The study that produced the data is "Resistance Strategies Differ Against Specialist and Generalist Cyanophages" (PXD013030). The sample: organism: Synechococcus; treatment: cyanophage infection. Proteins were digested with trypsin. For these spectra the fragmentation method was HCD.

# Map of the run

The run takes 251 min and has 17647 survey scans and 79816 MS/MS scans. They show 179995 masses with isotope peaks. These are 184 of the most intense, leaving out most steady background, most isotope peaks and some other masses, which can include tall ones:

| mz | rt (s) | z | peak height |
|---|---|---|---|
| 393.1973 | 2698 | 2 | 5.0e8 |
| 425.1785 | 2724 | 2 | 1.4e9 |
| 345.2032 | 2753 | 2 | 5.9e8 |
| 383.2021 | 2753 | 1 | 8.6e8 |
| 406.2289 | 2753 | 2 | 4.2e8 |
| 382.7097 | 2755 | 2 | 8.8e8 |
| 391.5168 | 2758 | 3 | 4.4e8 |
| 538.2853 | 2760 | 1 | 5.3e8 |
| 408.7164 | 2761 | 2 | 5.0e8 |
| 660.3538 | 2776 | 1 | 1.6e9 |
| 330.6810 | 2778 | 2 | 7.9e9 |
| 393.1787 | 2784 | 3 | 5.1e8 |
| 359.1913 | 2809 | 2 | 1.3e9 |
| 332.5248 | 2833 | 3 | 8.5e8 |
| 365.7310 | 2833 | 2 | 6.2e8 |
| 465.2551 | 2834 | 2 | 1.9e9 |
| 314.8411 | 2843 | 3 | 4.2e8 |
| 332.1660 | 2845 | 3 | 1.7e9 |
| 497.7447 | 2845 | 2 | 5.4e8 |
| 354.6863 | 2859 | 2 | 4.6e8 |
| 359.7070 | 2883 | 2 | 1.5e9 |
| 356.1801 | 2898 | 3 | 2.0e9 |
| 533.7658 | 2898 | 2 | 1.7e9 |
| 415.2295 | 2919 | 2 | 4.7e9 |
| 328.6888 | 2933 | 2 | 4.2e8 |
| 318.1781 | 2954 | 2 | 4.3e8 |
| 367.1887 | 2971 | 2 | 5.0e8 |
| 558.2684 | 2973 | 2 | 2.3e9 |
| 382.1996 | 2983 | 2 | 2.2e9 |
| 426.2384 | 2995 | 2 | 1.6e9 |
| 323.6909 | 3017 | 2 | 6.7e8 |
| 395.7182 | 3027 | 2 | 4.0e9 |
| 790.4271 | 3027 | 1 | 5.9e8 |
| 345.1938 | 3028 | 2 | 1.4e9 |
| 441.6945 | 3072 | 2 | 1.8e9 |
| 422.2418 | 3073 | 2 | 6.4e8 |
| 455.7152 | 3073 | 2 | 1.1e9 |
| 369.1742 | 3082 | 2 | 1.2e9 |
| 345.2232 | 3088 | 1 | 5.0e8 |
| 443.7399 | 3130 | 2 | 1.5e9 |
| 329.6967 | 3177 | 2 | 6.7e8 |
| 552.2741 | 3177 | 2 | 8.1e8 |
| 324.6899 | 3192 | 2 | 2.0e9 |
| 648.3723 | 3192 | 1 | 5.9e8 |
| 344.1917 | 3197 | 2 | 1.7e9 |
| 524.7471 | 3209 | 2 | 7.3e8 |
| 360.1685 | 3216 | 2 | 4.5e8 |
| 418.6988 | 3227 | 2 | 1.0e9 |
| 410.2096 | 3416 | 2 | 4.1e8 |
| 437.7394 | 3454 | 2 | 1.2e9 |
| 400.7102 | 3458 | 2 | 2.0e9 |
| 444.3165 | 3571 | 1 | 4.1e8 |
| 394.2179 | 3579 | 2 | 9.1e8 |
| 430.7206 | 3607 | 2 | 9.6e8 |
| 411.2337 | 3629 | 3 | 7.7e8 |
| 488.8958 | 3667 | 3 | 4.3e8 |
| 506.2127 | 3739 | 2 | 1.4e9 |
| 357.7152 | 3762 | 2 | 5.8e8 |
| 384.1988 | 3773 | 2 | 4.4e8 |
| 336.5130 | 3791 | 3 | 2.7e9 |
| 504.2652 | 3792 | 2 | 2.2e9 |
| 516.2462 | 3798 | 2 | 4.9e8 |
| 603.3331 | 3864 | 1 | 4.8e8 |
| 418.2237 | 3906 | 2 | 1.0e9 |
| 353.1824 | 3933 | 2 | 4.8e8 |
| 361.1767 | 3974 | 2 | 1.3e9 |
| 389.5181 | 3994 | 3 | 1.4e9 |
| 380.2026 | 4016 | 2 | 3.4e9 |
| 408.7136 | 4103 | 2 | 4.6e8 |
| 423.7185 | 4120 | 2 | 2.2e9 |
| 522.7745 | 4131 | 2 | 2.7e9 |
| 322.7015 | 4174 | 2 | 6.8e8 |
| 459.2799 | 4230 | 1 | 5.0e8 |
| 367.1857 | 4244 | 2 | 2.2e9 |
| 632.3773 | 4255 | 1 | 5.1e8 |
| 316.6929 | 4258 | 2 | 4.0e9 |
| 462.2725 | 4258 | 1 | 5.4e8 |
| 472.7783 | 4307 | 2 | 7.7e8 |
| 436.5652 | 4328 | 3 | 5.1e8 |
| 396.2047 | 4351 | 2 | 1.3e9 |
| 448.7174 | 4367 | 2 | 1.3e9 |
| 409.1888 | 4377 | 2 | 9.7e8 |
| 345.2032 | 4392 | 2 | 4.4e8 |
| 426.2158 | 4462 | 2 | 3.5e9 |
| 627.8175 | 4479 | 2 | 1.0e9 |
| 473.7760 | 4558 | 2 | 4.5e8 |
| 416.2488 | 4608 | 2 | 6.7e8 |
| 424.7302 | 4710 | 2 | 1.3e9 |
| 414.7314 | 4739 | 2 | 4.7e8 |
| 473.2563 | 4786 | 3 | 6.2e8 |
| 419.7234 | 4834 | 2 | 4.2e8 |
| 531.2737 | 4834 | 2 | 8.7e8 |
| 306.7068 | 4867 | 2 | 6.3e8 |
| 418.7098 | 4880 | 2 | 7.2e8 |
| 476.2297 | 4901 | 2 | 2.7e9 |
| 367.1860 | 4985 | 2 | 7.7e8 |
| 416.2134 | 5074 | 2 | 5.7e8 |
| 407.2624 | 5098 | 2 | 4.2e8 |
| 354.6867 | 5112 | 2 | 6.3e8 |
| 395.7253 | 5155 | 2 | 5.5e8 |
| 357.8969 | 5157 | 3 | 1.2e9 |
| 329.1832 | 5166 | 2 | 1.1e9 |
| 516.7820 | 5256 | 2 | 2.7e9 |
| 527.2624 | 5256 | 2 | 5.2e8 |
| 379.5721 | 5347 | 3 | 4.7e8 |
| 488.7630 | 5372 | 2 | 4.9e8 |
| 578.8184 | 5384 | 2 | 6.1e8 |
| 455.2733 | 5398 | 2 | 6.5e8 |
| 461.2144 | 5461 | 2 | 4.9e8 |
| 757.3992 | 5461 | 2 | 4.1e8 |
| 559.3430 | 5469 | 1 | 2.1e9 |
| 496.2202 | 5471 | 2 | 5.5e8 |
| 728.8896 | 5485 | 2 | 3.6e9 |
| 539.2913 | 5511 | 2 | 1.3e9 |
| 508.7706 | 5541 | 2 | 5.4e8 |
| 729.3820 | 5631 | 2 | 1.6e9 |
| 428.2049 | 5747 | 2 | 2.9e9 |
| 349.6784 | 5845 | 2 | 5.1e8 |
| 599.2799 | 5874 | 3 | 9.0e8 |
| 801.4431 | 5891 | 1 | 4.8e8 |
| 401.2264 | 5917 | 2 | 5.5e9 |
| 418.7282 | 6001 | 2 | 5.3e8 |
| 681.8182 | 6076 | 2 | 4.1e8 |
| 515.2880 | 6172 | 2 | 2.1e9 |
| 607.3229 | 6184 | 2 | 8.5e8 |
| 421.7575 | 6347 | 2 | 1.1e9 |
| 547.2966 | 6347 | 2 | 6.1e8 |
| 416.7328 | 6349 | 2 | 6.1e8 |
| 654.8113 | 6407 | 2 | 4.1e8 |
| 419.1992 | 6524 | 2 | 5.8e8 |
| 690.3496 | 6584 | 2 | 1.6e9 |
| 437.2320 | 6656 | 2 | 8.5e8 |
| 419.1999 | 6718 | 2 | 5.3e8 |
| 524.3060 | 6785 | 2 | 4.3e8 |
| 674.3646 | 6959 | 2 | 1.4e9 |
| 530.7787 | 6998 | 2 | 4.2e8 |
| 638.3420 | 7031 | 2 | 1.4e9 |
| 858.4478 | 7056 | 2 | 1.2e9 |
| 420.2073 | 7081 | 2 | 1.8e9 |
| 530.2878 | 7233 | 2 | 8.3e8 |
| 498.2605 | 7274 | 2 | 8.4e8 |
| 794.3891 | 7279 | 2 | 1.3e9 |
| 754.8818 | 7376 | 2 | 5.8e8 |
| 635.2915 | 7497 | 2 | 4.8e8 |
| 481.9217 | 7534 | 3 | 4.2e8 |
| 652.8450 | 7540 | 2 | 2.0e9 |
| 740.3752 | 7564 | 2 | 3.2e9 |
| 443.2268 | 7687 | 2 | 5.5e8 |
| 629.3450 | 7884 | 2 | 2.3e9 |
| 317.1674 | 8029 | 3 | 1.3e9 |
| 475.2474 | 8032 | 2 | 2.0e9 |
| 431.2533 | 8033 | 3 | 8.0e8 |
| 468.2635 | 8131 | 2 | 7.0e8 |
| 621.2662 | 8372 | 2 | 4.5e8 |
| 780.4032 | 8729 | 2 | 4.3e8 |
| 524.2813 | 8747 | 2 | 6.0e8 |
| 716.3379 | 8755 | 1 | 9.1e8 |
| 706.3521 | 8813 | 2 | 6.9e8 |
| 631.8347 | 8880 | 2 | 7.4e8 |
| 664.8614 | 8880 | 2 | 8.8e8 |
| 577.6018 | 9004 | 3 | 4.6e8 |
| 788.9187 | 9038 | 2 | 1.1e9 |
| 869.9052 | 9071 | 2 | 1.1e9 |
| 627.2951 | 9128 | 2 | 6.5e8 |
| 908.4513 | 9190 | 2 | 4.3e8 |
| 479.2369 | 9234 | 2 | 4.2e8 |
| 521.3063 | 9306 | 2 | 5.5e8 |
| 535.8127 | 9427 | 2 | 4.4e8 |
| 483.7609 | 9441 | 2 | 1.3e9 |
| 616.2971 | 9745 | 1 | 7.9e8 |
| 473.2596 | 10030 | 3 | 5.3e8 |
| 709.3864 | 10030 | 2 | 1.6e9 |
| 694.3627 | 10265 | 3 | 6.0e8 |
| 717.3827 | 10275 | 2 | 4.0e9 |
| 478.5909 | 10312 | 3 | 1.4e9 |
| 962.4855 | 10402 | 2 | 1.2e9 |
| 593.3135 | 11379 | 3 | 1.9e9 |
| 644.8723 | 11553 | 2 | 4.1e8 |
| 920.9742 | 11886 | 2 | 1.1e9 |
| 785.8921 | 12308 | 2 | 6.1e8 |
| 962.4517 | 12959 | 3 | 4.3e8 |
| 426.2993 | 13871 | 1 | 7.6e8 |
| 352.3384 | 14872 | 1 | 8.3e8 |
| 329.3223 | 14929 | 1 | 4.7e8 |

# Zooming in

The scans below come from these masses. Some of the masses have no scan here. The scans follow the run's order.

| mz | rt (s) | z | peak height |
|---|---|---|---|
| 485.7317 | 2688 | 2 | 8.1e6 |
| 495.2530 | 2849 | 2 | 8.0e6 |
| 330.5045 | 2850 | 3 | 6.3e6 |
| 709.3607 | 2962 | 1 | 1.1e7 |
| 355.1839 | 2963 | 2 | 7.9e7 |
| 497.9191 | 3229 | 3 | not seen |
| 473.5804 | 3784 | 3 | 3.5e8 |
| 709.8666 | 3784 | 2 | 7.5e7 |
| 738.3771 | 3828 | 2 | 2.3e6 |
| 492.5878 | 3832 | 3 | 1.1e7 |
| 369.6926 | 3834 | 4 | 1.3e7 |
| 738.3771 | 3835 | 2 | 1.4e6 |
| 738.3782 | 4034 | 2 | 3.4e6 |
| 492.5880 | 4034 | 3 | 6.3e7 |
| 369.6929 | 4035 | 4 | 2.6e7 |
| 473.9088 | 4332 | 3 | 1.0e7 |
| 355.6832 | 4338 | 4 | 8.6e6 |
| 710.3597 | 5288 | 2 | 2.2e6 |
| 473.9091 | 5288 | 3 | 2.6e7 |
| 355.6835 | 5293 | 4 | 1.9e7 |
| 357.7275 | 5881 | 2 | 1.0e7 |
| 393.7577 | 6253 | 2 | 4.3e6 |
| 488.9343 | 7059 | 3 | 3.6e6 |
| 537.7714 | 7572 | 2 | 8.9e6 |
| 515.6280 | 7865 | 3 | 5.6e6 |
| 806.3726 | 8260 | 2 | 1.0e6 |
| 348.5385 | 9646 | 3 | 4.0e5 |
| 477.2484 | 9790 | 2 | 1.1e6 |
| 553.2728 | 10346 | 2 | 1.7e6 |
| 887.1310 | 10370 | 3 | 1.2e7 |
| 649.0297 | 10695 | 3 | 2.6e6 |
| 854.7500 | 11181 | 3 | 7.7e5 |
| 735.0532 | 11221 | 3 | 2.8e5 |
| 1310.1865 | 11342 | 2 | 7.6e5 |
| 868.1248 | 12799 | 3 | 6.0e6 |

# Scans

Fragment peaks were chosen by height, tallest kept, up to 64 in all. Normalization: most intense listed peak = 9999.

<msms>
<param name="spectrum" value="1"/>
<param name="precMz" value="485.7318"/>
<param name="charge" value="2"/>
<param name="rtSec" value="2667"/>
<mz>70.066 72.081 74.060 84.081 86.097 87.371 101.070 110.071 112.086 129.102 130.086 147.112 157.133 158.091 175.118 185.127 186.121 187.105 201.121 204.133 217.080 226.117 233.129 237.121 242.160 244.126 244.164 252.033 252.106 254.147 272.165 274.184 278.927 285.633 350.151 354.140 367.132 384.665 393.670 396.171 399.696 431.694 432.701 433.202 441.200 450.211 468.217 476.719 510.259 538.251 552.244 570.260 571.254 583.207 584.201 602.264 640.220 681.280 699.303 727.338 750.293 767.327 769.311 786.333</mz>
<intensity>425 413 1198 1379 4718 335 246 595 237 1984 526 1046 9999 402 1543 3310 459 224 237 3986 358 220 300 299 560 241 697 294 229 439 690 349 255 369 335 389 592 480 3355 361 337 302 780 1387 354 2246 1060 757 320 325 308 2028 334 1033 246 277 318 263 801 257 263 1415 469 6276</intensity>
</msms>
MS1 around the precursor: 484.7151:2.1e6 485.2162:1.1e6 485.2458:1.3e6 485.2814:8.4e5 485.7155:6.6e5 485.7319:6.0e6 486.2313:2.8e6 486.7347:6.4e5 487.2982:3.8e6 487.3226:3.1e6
Best hit: ALSEHNDGK - 99%
Ions assigned: imm. K-NH3 = 84.081, imm. L/I = 86.097, imm. H = 110.071, y1-H2O = 129.102, y1-NH3 = 130.086, y1 = 147.112, a2 = 157.133, b2 = 185.127, y2-H2O = 186.121, y2-NH3 = 187.105, int LS = 201.121, y2 = 204.133, int SE = 217.080, a3 = 244.164, int HN = 252.106, b3-H2O = 254.147, y5++ = 285.633, y6++ = 350.151, int SEH = 354.140, int HND = 367.132, y7-H2O++ = 384.665, y7++ = 393.670, y4 = 433.202, y8++ = 450.211, y5-H2O = 552.244, y5 = 570.260, y6 = 699.303, b7 = 767.327, y7-NH3 = 769.311, y7 = 786.333

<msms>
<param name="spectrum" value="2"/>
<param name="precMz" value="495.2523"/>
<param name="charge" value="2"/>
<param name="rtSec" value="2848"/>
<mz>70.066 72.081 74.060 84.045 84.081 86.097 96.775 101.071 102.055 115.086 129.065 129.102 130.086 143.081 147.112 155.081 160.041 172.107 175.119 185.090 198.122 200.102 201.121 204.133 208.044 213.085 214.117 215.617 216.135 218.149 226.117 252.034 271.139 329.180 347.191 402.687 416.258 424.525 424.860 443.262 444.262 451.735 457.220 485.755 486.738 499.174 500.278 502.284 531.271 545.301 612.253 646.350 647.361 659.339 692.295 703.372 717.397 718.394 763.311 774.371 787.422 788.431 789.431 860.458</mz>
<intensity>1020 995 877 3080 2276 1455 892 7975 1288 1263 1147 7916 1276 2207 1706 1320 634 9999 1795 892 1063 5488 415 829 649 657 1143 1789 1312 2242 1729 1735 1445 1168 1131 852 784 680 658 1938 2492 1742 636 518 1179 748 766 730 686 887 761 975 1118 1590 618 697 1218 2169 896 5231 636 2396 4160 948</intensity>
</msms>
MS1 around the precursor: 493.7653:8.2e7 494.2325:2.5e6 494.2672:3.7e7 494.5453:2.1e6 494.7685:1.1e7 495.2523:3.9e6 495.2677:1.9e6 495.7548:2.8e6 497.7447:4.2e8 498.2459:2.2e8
Best hit: SKDNELQR - 99%
Ions assigned: imm. E-H2O = 84.045, imm. K-NH3 = 84.081, imm. L/I = 86.097, imm. Q = 101.071, imm. E = 102.055, y1 = 175.119, b2-H2O = 198.122, b2 = 216.135, y3 = 416.258, y7++ = 451.735, parent-NH3++ = 486.738, y4 = 545.301, y5 = 659.339, y6 = 774.371

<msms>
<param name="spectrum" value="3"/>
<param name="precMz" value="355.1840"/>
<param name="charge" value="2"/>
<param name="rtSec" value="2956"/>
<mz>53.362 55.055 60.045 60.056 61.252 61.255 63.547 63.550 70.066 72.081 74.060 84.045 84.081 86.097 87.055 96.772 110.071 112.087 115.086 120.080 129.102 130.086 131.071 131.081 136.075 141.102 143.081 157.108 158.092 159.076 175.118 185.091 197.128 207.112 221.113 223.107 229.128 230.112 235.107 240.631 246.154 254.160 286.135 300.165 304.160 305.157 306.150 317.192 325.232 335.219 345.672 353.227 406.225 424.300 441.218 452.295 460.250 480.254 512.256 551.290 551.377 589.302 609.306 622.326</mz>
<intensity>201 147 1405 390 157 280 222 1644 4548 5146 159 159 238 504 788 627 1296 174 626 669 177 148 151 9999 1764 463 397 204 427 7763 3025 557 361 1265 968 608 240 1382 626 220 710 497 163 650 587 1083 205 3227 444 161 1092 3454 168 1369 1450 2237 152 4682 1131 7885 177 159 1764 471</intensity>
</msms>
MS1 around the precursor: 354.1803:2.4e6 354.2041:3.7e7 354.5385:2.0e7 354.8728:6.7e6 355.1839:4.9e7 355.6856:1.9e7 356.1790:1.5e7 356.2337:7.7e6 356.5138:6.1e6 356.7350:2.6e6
Best hit: SAAYAAR - 99%
Ions assigned: a1 = 60.045, imm. R-NH3 = 112.087, int AA-CO = 115.086, a2 = 131.081, imm. Y = 136.075, int AA = 143.081, y1-H2O = 157.108, y1-NH3 = 158.092, b2 = 159.076, y1 = 175.118, int AY-CO = 207.112, y2-NH3 = 229.128, b3 = 230.112, int AY = 235.107, y4++ = 240.631, y2 = 246.154, y3-NH3 = 300.165, y3 = 317.192, y4 = 480.254, y5 = 551.290, y6 = 622.326
Looks chimeric with: RPVVPAHER/3 at m/z 354.20, with b2 = 254.160, y2 = 304.160, b3 = 353.227, y3 = 441.218, b4 = 452.295, y4 = 512.256, y5 = 609.306

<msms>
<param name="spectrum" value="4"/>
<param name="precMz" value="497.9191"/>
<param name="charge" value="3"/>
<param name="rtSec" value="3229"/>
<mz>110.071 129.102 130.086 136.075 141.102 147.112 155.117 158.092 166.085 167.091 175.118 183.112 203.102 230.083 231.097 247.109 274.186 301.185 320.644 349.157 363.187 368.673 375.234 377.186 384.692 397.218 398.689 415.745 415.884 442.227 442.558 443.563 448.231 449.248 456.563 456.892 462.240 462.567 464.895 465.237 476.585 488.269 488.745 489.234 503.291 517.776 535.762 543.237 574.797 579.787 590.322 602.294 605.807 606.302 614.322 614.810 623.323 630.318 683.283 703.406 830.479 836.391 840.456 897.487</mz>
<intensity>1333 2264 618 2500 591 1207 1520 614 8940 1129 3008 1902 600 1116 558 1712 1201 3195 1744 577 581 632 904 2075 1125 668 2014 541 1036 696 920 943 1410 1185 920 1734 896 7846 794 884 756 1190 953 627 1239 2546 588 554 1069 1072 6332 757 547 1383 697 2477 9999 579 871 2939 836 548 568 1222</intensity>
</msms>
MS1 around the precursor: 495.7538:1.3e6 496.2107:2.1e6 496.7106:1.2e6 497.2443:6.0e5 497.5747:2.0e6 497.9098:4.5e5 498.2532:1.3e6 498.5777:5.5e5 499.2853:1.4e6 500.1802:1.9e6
Best hit: VM[+15.9949]PNHH[+57.0215]LSQTVR - 90%
Ions assigned: imm. H = 110.071, y1-NH3 = 158.092, y1 = 175.118, b2-CH4SO = 183.112, b2 = 247.109, y2 = 274.186, int PNH = 349.157, y3 = 375.234, y10+++ = 415.884, y7++ = 449.248, y11+++ = 464.895, parent-CH4SO+++ = 476.585, y4 = 503.291, y8++ = 517.776, int PNHH[+57.0215] = 543.237, y9++ = 574.797, y5 = 590.322, y10-H2O++ = 614.322, y10-NH3++ = 614.810, y10++ = 623.323, y6 = 703.406, y7 = 897.487

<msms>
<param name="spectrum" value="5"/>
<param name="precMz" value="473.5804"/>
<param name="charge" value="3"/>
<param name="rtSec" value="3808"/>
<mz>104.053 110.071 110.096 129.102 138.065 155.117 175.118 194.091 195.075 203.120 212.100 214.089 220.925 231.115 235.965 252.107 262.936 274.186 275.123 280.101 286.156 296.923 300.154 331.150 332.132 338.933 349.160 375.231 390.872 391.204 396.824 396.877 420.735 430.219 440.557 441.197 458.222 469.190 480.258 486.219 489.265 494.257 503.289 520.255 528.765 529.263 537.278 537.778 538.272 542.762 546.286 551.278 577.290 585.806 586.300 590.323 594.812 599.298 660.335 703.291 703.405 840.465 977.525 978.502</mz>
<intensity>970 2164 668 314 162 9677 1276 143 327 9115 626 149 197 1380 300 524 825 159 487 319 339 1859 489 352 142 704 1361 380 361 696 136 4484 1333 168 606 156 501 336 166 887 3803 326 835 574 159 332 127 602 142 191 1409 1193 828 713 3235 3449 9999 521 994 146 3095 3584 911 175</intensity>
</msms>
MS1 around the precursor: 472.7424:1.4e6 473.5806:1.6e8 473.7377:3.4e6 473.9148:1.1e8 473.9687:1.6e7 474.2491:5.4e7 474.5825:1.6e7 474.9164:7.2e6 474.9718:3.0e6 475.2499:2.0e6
Against scan 4, this peptide measures about 73.02 Da lighter. Recurring here: that scan's y1, y2, y3, y4, y5 and y6. Shifted by that mass, divided by the ion's charge: scan 4's y11+++ to 440.557.
Best hit: VMPNHHLSQTVR - 99%
Ions assigned: imm. M = 104.053, imm. H = 110.071, y1 = 175.118, a2 = 203.120, int PN = 212.100, b2 = 231.115, int NH = 252.107, y2 = 274.186, int HH = 275.123, int PNH = 349.160, y3 = 375.231, y10+++ = 396.877, y7++ = 420.735, y11+++ = 440.557, y8-H2O++ = 480.258, int PNHH = 486.219, y8++ = 489.265, y4 = 503.289, y9-H2O++ = 537.278, y9-NH3++ = 537.778, y9++ = 546.286, y10-H2O++ = 585.806, y10-NH3++ = 586.300, y5 = 590.323, y10++ = 594.812, int PNHHL = 599.298, y11++ = 660.335, y6 = 703.405, y7 = 840.465, y8 = 977.525

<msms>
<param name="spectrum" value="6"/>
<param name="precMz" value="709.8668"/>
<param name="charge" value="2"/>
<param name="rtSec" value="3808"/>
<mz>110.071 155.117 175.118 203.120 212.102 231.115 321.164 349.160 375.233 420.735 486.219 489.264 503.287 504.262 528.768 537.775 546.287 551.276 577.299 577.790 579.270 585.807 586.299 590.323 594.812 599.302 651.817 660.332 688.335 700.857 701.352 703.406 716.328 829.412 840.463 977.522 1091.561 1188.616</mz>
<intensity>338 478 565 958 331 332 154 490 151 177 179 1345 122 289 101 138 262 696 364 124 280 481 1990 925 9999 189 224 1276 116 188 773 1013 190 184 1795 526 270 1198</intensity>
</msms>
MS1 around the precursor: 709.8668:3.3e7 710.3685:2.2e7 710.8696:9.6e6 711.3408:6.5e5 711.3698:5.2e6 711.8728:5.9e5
The same neutral mass as scan 5, in a different charge state and at about the same time. The peaks in common include that scan's y6, y7, y7++, y8, y8++, y9++, y10++ and y11++.
Best hit: VMPNHHLSQTVR - 99%
Ions assigned: imm. H = 110.071, y1 = 175.118, a2 = 203.120, int PN = 212.102, b2 = 231.115, int PNH = 349.160, y3 = 375.233, y7++ = 420.735, int PNHH = 486.219, y8++ = 489.264, y4 = 503.287, y9-NH3++ = 537.775, y9++ = 546.287, a5 = 551.276, b5 = 579.270, y10-H2O++ = 585.807, y10-NH3++ = 586.299, y5 = 590.323, y10++ = 594.812, int PNHHL = 599.302, y11-NH3++ = 651.817, y11++ = 660.332, a6 = 688.335, parent-H2O++ = 700.857, parent-NH3++ = 701.352, y6 = 703.406, b6 = 716.328, b7 = 829.412, y7 = 840.463, y8 = 977.522, y9 = 1091.561, y10 = 1188.616

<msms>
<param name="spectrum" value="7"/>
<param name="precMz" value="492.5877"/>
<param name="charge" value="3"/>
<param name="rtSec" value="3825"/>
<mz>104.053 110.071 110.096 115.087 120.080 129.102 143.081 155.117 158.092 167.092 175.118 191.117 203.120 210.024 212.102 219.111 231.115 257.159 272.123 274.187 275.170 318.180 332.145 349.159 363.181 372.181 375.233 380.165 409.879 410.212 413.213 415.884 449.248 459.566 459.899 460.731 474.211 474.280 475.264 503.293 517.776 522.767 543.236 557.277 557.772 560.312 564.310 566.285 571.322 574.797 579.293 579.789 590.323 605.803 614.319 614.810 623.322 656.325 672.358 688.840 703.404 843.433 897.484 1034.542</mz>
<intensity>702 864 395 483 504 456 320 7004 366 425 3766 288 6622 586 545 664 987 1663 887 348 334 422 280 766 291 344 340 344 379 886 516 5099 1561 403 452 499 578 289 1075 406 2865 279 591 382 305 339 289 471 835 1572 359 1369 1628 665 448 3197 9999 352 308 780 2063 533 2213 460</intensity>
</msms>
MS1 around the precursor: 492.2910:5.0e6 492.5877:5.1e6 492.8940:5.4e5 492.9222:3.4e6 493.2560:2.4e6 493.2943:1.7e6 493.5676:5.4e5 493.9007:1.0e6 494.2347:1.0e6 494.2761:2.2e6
Against scan 5, this peptide measures about 57.02 Da heavier. Shared peaks include scan 5's b2, y1, y2, y3, y4, y5 and y6. Shifted by that mass, divided by the ion's charge: scan 5's y7 to 897.484, y7++ to 449.248, y8 to 1034.542, y8++ to 517.776, y9++ to 574.797.
Best hit: VMPNHH[+57.0215]LSQTVR - 90%
Ions assigned: imm. M = 104.053, imm. H = 110.071, y1-NH3 = 158.092, y1 = 175.118, a2 = 203.120, int PN = 212.102, b2 = 231.115, y2-NH3 = 257.159, y2 = 274.187, int HH[+57.0215] = 332.145, int PNH = 349.159, y3 = 375.233, y10+++ = 415.884, y7++ = 449.248, y11+++ = 459.566, y11+++ M+1 = 459.899, y4 = 503.293, y8++ = 517.776, int PNHH[+57.0215] = 543.236, y9-NH3++ = 566.285, y9++ = 574.797, y5 = 590.323, y10-H2O++ = 614.319, y10-NH3++ = 614.810, y10++ = 623.322, int PNHH[+57.0215]L = 656.325, y11++ = 688.840, y6 = 703.404, y7 = 897.484, y8 = 1034.542

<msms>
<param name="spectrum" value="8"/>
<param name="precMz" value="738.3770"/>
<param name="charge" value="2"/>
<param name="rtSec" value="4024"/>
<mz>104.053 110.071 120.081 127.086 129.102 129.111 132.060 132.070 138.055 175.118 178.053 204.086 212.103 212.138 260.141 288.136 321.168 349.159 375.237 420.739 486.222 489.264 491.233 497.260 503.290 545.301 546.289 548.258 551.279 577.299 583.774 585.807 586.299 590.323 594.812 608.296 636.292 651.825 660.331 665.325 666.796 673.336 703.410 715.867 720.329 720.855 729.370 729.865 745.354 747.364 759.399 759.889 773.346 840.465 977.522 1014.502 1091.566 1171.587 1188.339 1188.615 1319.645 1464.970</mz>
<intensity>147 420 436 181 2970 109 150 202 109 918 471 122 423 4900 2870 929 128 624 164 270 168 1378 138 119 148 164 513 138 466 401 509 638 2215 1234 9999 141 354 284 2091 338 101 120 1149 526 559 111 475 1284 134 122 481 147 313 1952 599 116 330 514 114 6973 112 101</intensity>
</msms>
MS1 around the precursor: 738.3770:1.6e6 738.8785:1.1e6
Same neutral mass as scan 7, at another charge, but 3 min later. A modification may sit on another residue here, which would move the fragments between the two sites. Shared peaks include scan 7's y1, y3, y4, y5 and y6.
Best hit: [+57.0215]-VMPNHHLSQTVR - 85%
Ions assigned: imm. M = 104.053, imm. H = 110.071, a1 = 129.102, imm. R = 129.111, y1 = 175.118, int PN = 212.103, a2 = 260.141, b2 = 288.136, int PNH = 349.159, y3 = 375.237, y7++ = 420.739, y8++ = 489.264, y4 = 503.290, y9++ = 546.289, y10-H2O++ = 585.807, y10-NH3++ = 586.299, y5 = 590.323, y10++ = 594.812, a5 = 608.296, b5 = 636.292, y11-NH3++ = 651.825, y11++ = 660.331, y6 = 703.410, parent-H2O++ = 729.370, parent-NH3++ = 729.865, a6 = 745.354, b6 = 773.346, y7 = 840.465, y8 = 977.522, y9 = 1091.566, y10-NH3 = 1171.587, y10 = 1188.615, y11 = 1319.645

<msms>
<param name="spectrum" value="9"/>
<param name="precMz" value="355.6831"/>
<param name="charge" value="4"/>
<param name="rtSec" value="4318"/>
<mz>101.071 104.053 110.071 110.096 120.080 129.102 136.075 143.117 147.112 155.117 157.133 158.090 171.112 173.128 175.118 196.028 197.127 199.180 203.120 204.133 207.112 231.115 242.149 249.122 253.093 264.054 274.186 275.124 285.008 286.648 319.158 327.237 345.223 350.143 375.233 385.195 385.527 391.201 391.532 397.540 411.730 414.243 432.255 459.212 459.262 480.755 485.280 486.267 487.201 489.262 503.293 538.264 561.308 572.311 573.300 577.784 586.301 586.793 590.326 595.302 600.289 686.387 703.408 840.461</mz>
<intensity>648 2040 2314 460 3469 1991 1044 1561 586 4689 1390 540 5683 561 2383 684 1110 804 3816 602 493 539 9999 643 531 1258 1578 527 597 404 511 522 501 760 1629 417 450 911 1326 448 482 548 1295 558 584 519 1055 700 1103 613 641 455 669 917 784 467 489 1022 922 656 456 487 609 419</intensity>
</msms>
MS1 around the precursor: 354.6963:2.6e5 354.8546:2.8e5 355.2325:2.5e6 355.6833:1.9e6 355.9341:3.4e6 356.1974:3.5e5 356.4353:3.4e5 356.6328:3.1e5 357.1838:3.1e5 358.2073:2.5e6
Against scan 5, the neutral mass is about 0.98 Da heavier. The peaks in common include that scan's y1, y2, y3, y4, y5, y6, y7 and y8++. Shifted by that mass, divided by the ion's charge: that scan's y10++ to 595.302.
Best hit: VMPN[+0.9840]HHLSQTVR - 95%
Ions assigned: imm. Q = 101.071, imm. M = 104.053, imm. H = 110.071, y1-NH3 = 158.090, y1 = 175.118, a2 = 203.120, b2 = 231.115, y2 = 274.186, int PN[+0.9840]H = 350.143, y3 = 375.233, y7-H2O++ = 411.730, b8++ = 459.212, y8-NH3++ = 480.755, y4-H2O = 485.280, y4-NH3 = 486.267, int PN[+0.9840]HH = 487.201, y8++ = 489.262, y4 = 503.293, y9-NH3++ = 538.264, y5-H2O = 572.311, y5-NH3 = 573.300, y10-H2O++ = 586.301, y10-NH3++ = 586.793, y5 = 590.326, y10++ = 595.302, int PN[+0.9840]HHL = 600.289, y6-NH3 = 686.387, y6 = 703.408, y7 = 840.461

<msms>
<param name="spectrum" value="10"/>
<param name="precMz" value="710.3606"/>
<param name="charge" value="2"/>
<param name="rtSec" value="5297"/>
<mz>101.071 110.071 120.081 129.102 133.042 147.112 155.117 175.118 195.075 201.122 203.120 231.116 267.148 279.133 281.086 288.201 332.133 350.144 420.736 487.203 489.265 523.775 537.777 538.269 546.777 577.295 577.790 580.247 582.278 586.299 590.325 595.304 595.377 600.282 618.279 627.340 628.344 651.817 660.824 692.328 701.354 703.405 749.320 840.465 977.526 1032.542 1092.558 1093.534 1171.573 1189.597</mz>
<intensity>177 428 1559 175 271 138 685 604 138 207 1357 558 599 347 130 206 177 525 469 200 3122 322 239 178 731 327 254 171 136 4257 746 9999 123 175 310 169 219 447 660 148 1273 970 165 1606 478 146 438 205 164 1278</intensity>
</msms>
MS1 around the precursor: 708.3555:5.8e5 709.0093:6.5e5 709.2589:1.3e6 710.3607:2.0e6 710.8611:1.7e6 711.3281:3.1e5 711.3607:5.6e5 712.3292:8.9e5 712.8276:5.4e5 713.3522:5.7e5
Same neutral mass as scan 9, in a different charge state, but 16 min later. The peaks in common include scan 9's b2, y1, y5, y6, y7, y8++ and y10++.
Best hit: VMPN[+0.9840]HHLSQTVR - 99%
Ions assigned: imm. Q = 101.071, imm. H = 110.071, y1 = 175.118, int LS = 201.122, a2 = 203.120, b2 = 231.116, int PN[+0.9840]H = 350.144, y7++ = 420.736, int PN[+0.9840]HH = 487.203, y8++ = 489.265, y9-H2O++ = 537.777, y9-NH3++ = 538.269, y9++ = 546.777, b5 = 580.247, y10-H2O++ = 586.299, y5 = 590.325, y10++ = 595.304, int PN[+0.9840]HHL = 600.282, y11-H2O++ = 651.817, y11++ = 660.824, parent-H2O++ = 701.354, y6 = 703.405, y7 = 840.465, y8 = 977.526, y9 = 1092.558, y10 = 1189.597

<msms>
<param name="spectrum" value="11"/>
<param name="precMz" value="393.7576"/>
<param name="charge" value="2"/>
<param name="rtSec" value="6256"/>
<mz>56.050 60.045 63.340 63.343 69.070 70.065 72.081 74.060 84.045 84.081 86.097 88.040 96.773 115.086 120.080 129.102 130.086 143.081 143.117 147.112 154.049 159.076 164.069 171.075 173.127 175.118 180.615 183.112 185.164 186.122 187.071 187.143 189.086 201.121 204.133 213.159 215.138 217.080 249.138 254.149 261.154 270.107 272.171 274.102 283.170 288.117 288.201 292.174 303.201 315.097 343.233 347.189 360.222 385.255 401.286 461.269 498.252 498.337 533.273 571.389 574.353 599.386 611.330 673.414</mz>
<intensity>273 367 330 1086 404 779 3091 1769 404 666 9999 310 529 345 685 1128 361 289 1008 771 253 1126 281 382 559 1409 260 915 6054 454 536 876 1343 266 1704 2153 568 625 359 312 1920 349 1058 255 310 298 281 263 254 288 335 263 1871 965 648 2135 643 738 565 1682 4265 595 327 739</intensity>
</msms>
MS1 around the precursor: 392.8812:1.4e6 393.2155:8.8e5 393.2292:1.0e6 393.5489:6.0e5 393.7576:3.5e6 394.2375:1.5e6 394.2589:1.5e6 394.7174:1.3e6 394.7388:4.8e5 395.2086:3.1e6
Best hit: LVITGVGK - 99%
Ions assigned: imm. V = 72.081, imm. T = 74.060, imm. K-NH3 = 84.081, imm. L/I = 86.097, y1-H2O = 129.102, y1-NH3 = 130.086, y1 = 147.112, int TG = 159.076, y4++ = 180.615, a2 = 185.164, y2-H2O = 186.122, int IT-CO = 187.143, y2 = 204.133, b2 = 213.159, int IT = 215.138, y3 = 303.201, y4 = 360.222, y5 = 461.269, y6 = 574.353

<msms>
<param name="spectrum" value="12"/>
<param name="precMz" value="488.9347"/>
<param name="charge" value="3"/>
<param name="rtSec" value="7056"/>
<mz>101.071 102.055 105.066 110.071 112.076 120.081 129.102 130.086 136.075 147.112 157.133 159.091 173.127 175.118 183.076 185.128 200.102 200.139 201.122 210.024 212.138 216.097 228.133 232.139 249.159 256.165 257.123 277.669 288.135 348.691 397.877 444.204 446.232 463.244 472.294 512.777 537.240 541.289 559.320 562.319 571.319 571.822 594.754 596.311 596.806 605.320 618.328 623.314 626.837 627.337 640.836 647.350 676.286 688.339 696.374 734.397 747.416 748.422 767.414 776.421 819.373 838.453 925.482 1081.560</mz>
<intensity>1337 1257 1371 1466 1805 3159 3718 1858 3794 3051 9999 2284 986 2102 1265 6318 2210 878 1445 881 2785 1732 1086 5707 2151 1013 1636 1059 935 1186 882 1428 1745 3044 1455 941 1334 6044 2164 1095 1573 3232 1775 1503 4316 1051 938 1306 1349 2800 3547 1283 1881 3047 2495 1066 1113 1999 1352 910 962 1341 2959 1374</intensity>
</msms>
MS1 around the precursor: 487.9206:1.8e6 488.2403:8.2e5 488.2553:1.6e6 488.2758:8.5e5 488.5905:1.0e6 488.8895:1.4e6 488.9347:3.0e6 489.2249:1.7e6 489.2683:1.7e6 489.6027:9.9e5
Best hit: ALAQGVSAAHIVDGR - 99%
Ions assigned: imm. Q = 101.071, imm. H = 110.071, a2 = 157.133, y1 = 175.118, b2 = 185.128, int AQ = 200.102, y2 = 232.139, b3 = 256.165, int AQG = 257.123, y6++ = 348.691, y4 = 446.232, y9++ = 463.244, y10++ = 512.777, y11++ = 541.289, y5 = 559.320, y12-H2O++ = 596.311, y12-NH3++ = 596.806, y12++ = 605.320, b7 = 627.337, y13++ = 640.836, y6 = 696.374, y7 = 767.414, y8 = 838.453, y9 = 925.482, y11 = 1081.560

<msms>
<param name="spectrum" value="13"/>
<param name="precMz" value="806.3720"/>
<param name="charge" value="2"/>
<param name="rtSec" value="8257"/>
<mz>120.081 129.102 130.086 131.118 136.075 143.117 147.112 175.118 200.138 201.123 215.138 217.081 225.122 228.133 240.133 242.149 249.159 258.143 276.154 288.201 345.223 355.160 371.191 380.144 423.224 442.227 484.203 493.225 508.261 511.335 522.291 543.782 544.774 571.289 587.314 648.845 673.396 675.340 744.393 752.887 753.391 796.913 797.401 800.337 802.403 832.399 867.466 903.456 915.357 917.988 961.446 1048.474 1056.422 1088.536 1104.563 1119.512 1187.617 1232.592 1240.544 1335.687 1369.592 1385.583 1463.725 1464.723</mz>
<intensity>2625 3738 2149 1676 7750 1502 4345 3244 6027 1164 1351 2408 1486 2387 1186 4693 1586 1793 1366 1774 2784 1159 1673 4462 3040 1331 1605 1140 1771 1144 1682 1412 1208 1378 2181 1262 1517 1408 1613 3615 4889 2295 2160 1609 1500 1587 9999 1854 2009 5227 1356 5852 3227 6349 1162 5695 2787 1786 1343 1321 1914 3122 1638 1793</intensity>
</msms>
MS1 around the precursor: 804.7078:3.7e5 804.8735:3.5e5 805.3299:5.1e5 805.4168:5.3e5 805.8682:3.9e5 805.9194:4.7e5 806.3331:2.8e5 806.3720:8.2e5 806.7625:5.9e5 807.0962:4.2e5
Best hit: TDYLASEDDNELVK - 99%
Ions assigned: y1-H2O = 129.102, y1-NH3 = 130.086, imm. Y = 136.075, y1 = 147.112, b2 = 217.081, b3 = 380.144, b4 = 493.225, y7 = 832.399, y8 = 961.446, y9 = 1048.474, y10 = 1119.512, y11 = 1232.592

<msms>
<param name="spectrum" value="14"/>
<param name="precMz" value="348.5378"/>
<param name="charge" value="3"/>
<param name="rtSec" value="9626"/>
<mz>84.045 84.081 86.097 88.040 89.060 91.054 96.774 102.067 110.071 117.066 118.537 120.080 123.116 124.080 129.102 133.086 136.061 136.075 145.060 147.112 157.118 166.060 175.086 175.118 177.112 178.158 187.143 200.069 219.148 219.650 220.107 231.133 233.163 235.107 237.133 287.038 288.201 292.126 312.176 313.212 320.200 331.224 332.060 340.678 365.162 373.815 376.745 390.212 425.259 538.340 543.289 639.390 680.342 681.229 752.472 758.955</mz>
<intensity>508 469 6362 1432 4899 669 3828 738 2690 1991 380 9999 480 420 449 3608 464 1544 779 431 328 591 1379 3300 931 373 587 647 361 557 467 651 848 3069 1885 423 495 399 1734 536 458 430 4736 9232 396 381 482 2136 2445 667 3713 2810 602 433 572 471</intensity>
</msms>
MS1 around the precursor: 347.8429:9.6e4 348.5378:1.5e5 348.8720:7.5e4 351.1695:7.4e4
Best hit: SGFLTLIHR - 99%
Ions assigned: imm. L/I = 86.097, imm. H = 110.071, a2 = 117.066, imm. F = 120.080, b2 = 145.060, y1 = 175.118, b3 = 292.126, y2 = 312.176, y5++ = 320.200, y3 = 425.259, y4 = 538.340, y5 = 639.390, y6 = 752.472

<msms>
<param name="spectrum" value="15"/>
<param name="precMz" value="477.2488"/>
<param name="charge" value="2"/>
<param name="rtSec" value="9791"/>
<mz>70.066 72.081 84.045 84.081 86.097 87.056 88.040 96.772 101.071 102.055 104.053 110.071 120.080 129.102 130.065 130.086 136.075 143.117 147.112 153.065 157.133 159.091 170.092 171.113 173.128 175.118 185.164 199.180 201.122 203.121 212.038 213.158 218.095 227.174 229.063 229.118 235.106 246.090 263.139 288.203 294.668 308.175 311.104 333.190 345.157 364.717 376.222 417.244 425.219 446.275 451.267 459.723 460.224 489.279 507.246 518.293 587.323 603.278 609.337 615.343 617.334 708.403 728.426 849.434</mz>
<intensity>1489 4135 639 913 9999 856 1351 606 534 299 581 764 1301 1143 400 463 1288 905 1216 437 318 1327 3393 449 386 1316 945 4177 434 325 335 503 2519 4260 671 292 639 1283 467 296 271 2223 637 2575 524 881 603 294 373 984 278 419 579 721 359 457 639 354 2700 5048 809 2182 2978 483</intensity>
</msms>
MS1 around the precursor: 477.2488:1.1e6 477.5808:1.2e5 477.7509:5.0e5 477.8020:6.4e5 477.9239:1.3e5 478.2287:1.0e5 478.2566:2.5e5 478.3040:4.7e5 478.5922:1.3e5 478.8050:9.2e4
Best hit: NMVYLWK - 98%
Ions assigned: imm. V = 72.081, imm. K-NH3 = 84.081, imm. L/I = 86.097, a1 = 87.056, imm. M = 104.053, y1-H2O = 129.102, y1-NH3 = 130.086, imm. Y = 136.075, y1 = 147.112, imm. W = 159.091, a2 = 218.095, b2-NH3 = 229.063, b2 = 246.090, int VY = 263.139, y2 = 333.190, b3 = 345.157, int VYL = 376.222, y3 = 446.275, y4 = 609.337, y5 = 708.403

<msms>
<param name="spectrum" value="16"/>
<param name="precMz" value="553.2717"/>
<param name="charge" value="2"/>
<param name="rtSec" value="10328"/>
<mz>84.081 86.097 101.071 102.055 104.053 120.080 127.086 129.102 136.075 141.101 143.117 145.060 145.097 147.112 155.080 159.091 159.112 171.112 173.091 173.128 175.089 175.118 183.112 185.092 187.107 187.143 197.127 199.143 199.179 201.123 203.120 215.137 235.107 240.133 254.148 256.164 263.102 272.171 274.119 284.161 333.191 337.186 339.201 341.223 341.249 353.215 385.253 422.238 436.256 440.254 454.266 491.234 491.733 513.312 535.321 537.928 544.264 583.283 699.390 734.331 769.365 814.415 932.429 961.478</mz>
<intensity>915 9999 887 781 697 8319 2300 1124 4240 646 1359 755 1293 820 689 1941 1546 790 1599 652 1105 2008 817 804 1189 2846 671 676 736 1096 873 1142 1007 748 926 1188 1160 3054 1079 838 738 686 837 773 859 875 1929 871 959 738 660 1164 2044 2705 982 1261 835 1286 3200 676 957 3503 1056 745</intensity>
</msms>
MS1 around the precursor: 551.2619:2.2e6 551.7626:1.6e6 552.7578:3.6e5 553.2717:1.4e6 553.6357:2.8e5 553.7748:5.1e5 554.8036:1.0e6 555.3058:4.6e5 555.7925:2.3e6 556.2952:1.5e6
Best hit: GSFDWQLPR - 99%
Ions assigned: imm. L/I = 86.097, imm. Q = 101.071, imm. F = 120.080, b2 = 145.060, imm. W = 159.091, y1 = 175.118, int SF = 235.107, int FD = 263.102, y2 = 272.171, b3-H2O = 274.119, int QLP = 339.201, y3 = 385.253, y4 = 513.312, parent-H2O++ = 544.264, y5 = 699.390, y6 = 814.415, y7 = 961.478

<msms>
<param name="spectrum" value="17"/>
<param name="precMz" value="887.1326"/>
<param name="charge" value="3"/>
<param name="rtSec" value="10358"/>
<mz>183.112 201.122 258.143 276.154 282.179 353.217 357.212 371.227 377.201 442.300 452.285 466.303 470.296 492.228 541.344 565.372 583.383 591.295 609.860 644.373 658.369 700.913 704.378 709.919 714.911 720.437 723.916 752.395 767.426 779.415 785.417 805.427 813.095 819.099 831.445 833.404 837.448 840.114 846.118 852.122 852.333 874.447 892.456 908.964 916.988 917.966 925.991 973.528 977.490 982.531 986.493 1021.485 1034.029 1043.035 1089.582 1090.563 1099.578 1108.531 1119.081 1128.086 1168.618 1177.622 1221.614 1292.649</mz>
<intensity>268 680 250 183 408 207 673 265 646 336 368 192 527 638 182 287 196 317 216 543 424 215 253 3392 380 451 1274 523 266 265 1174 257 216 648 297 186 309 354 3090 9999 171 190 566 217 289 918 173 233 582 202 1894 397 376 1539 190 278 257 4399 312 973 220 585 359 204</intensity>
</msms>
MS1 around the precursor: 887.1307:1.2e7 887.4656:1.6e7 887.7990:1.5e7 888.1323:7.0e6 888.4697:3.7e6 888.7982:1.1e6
Best hit: no reliable match

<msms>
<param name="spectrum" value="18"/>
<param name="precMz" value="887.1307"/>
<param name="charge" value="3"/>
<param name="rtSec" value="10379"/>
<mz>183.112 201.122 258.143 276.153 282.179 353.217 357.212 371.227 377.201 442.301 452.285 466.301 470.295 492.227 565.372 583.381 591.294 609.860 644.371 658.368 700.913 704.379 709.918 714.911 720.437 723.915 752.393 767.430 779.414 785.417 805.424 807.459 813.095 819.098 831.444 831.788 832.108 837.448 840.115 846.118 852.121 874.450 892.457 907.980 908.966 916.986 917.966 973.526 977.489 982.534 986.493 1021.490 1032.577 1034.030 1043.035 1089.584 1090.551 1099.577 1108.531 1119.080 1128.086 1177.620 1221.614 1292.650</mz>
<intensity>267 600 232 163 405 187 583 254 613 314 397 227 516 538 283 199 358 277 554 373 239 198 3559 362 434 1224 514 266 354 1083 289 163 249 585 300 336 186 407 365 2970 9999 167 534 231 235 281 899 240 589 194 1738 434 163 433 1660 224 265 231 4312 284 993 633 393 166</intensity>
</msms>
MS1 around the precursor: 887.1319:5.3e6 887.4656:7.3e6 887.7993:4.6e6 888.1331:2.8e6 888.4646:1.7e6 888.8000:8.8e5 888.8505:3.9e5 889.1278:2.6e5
Best hit: unidentified

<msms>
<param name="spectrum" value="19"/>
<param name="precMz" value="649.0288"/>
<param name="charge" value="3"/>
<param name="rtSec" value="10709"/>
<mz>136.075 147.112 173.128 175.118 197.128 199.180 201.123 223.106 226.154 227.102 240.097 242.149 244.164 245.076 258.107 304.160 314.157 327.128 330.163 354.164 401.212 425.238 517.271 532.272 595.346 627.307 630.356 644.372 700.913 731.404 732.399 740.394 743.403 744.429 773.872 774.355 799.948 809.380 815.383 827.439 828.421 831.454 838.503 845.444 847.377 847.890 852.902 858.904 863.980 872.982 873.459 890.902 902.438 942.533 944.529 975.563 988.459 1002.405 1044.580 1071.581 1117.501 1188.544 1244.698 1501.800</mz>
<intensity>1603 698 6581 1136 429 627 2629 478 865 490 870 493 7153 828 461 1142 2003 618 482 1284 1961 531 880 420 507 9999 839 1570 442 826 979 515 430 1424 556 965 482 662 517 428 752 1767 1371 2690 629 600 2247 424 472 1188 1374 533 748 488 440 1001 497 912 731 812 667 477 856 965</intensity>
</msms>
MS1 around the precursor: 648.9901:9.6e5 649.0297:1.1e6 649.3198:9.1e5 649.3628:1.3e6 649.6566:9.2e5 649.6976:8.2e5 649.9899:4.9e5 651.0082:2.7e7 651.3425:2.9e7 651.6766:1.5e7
Best hit: TVEQSLAQIHPLAVVDPK - 99%
Ions assigned: y1 = 147.112, a2 = 173.128, b2 = 201.123, y2-H2O = 226.154, y2 = 244.164, b3 = 330.163, int PLAVVD = 595.346, y12++ = 644.372, y13++ = 700.913, y15-NH3++ = 799.948, y8 = 838.503, y16-H2O++ = 863.980, y16++ = 872.982, y9 = 975.563

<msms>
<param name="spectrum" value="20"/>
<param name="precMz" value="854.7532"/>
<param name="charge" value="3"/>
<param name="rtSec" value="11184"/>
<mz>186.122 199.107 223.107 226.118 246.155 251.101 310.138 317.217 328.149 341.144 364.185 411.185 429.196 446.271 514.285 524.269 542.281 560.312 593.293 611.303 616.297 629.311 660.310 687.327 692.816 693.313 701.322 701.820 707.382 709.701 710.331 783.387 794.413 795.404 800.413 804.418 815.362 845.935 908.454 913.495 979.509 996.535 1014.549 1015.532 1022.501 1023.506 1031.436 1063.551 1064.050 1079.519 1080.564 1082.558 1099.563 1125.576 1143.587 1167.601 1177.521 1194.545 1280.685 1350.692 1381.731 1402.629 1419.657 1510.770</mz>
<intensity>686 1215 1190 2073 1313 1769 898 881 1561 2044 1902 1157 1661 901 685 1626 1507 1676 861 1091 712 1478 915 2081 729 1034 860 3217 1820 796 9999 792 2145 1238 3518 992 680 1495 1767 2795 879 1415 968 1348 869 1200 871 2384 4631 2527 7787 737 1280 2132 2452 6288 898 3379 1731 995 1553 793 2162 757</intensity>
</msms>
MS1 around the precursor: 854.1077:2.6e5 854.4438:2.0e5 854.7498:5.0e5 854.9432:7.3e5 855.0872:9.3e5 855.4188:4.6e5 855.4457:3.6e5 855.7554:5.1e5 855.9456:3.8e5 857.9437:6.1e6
Best hit: DSDLK[+57.0215]ALLTEPQDGNNSFNSLAR - 45%; [+57.0215]-DSDLKALLTEPQDGNNSFNSLAR - 10%; DSD[+57.0215]LKALLTEPQDGNNSFNSLAR - 10%; D[+57.0215]SDLKALLTEPQDGNNSFNSLAR - 10%
Ions assigned, taking the likeliest candidate: int PQ = 226.118, y2 = 246.155, int TEP-H2O = 310.138, int TEP = 328.149, int PQD = 341.144, y4 = 446.271, y5 = 560.312, b5 = 616.297, b6 = 687.327, y13-H2O++ = 701.322, y13-NH3++ = 701.820, y6 = 707.382, y13++ = 710.331, b7-NH3 = 783.387, y7 = 794.413, b7 = 800.413, y8 = 908.454, b8 = 913.495, b9-H2O = 996.535, b9 = 1014.549, y9 = 1022.501, y10 = 1079.519, b10-H2O = 1125.576, b10 = 1143.587, y11-NH3 = 1177.521, y11 = 1194.545, b12-H2O = 1350.692, y13-NH3 = 1402.629, y13 = 1419.657

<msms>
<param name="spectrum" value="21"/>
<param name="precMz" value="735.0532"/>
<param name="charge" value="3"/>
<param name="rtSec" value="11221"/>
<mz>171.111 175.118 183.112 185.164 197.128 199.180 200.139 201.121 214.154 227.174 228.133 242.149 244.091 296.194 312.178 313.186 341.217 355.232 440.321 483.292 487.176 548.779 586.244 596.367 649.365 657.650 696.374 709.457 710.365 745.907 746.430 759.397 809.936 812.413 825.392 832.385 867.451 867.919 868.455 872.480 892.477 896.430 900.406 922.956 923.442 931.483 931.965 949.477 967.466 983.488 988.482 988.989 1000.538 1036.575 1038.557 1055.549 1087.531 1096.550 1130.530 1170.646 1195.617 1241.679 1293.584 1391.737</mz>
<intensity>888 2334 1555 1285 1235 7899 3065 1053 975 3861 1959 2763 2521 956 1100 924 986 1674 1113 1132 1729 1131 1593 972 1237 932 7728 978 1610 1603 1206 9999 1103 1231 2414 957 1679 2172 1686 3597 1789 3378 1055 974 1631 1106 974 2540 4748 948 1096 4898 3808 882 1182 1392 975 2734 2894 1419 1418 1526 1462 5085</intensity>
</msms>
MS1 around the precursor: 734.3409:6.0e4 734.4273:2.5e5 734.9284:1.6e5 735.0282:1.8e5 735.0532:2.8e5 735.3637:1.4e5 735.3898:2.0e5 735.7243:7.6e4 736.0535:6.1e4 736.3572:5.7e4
Best hit: LIDQDQVPVVFGGWTSASRK - 99%
Ions assigned: a2 = 199.180, b2 = 227.174, int VPV = 296.194, int DQDQ = 487.176, y10++ = 548.779, y6 = 649.365, y13++ = 696.374, y14++ = 745.907, y15++ = 809.936, b7 = 812.413, y16++ = 867.451, y17++ = 931.483, y9 = 949.477, y18++ = 988.989, y10 = 1096.550, y11 = 1195.617, y13 = 1391.737
Looks chimeric with: QVLQALEQYYAADNANVHR/3 at m/z 735.03, with y1 = 175.118, b2 = 228.133, y2 = 312.178, b3 = 341.217, y6 = 710.365, y7 = 825.392, y8 = 896.430, y9 = 967.466, y10 = 1130.530

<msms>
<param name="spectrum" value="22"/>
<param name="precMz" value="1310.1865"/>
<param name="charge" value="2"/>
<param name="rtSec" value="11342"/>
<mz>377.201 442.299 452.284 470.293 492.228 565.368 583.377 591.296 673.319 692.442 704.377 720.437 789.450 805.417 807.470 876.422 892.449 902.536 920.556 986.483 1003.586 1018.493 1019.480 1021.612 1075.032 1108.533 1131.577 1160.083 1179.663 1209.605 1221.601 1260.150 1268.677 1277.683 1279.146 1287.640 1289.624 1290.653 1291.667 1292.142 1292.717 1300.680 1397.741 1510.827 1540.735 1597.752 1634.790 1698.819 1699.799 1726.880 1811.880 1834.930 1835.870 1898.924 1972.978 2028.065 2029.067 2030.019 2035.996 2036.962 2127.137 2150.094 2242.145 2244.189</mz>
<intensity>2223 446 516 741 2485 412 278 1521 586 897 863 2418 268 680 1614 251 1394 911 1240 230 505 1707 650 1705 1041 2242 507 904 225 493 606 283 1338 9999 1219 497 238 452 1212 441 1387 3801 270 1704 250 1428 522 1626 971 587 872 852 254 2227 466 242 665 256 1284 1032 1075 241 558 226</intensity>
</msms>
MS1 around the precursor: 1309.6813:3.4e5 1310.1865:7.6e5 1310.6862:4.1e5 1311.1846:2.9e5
Best hit: VTVGILHSLTGTM[+15.9949]AISESTLVDTEK as its M+1 isotope - 99%
Ions assigned: y3 = 377.201, a5 = 442.299, b5-H2O = 452.284, b5 = 470.293, y4 = 492.228, b6-H2O = 565.368, b6 = 583.377, y5 = 591.296, a7 = 692.442, y6 = 704.377, b7 = 720.437, b8-H2O = 789.450, y7 = 805.417, b8 = 807.470, y8 = 892.449, b9-H2O = 902.536, b9 = 920.556, b10-H2O = 1003.586, y19++ = 1018.493, b10 = 1021.612, y20++ = 1075.032, y10 = 1108.533, y21++ = 1131.577, y22++ = 1160.083, b12 = 1179.663, y23++ = 1209.605, y11 = 1221.601, y24++ = 1260.150, parent-CH4SO++ = 1277.683, parent-H2O++ = 1300.680, b14 = 1397.741, b15 = 1510.827, y14 = 1540.735, y15 = 1597.752, y16 = 1698.819, b17 = 1726.880, y17 = 1811.880, y18-CH4SO = 1834.930, y18 = 1898.924, b20 = 2028.065, b20 M+1 = 2029.067, y19 = 2035.996, b21 = 2127.137, b22 = 2242.145

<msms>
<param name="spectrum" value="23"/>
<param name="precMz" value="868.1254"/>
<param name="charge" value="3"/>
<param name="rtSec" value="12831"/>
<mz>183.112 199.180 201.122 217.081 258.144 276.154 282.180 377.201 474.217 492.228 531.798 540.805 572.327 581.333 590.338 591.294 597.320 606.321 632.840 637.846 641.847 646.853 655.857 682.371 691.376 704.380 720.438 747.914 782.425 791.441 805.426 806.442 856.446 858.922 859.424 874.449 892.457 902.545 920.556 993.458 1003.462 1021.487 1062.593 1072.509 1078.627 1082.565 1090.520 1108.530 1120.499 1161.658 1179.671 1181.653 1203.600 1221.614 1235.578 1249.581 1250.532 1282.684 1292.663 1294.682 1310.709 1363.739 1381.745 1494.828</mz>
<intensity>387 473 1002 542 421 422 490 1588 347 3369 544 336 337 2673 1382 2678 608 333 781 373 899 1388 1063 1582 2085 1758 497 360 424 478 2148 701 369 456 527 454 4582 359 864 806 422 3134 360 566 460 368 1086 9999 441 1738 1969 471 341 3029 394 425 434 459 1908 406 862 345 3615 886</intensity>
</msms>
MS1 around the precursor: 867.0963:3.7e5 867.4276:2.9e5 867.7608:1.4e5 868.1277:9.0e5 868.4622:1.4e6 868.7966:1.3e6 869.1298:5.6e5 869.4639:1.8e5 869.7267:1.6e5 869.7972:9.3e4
Best hit: VTVGILHSLTGTMAISESTLVDTEK - 99%
Ions assigned: b2-H2O = 183.112, b2 = 201.122, int SE = 217.081, y2-H2O = 258.144, y2 = 276.154, b3-H2O = 282.180, y3 = 377.201, y4-H2O = 474.217, y4 = 492.228, b12-H2O++ = 581.333, b12++ = 590.338, y5 = 591.294, b13-H2O++ = 646.853, b13++ = 655.857, b14-H2O++ = 682.371, b14++ = 691.376, y6 = 704.380, b7 = 720.438, b15++ = 747.914, b16-H2O++ = 782.425, b16++ = 791.441, y7 = 805.426, y8-H2O = 874.449, y8 = 892.457, b9-H2O = 902.545, b9 = 920.556, b11 = 1078.627, y10-H2O = 1090.520, y10 = 1108.530, b12-H2O = 1161.658, b12 = 1179.671, y11-H2O = 1203.600, y11 = 1221.614, y12 = 1292.663, b13 = 1310.709, b14-H2O = 1363.739, b14 = 1381.745, b15 = 1494.828

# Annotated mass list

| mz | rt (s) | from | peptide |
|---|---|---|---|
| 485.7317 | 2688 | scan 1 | ALSEHNDGK |
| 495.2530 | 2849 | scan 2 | SKDNELQR |
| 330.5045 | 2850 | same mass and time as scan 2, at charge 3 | SKDNELQR |
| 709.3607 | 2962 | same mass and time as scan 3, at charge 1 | SAAYAAR |
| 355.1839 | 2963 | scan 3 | SAAYAAR |
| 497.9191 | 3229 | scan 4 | VM[+15.9949]PNHH[+57.0215]LSQTVR |
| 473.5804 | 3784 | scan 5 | VMPNHHLSQTVR |
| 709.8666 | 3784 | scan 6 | VMPNHHLSQTVR |
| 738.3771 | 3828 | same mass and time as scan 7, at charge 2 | VMPNHH[+57.0215]LSQTVR |
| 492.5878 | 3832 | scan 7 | VMPNHH[+57.0215]LSQTVR |
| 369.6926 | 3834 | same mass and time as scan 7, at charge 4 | VMPNHH[+57.0215]LSQTVR |
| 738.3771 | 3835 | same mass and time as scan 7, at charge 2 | VMPNHH[+57.0215]LSQTVR |
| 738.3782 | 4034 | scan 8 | [+57.0215]-VMPNHHLSQTVR |
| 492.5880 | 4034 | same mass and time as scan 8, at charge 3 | [+57.0215]-VMPNHHLSQTVR |
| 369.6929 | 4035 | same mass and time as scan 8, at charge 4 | [+57.0215]-VMPNHHLSQTVR |
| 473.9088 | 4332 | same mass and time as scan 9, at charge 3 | VMPN[+0.9840]HHLSQTVR |
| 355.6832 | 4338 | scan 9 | VMPN[+0.9840]HHLSQTVR |
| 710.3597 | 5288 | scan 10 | VMPN[+0.9840]HHLSQTVR |
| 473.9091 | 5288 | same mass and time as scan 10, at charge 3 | VMPN[+0.9840]HHLSQTVR |
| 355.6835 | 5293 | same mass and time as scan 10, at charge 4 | VMPN[+0.9840]HHLSQTVR |
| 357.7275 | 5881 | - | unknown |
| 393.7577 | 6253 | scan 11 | LVITGVGK |
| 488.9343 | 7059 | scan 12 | ALAQGVSAAHIVDGR |
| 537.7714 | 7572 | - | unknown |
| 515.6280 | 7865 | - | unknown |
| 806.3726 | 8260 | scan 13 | TDYLASEDDNELVK |
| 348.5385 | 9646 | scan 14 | SGFLTLIHR |
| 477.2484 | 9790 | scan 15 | NMVYLWK |
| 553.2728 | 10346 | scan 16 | GSFDWQLPR |
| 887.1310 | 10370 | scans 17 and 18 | unknown |
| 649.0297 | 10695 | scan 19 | TVEQSLAQIHPLAVVDPK |
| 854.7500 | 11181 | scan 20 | DSDLK[+57.0215]ALLTEPQDGNNSFNSLAR (only a guess) |
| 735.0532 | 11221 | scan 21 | LIDQDQVPVVFGGWTSASRK |
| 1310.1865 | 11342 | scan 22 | VTVGILHSLTGTM[+15.9949]AISESTLVDTEK as its M+1 isotope |
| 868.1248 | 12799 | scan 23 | VTVGILHSLTGTMAISESTLVDTEK |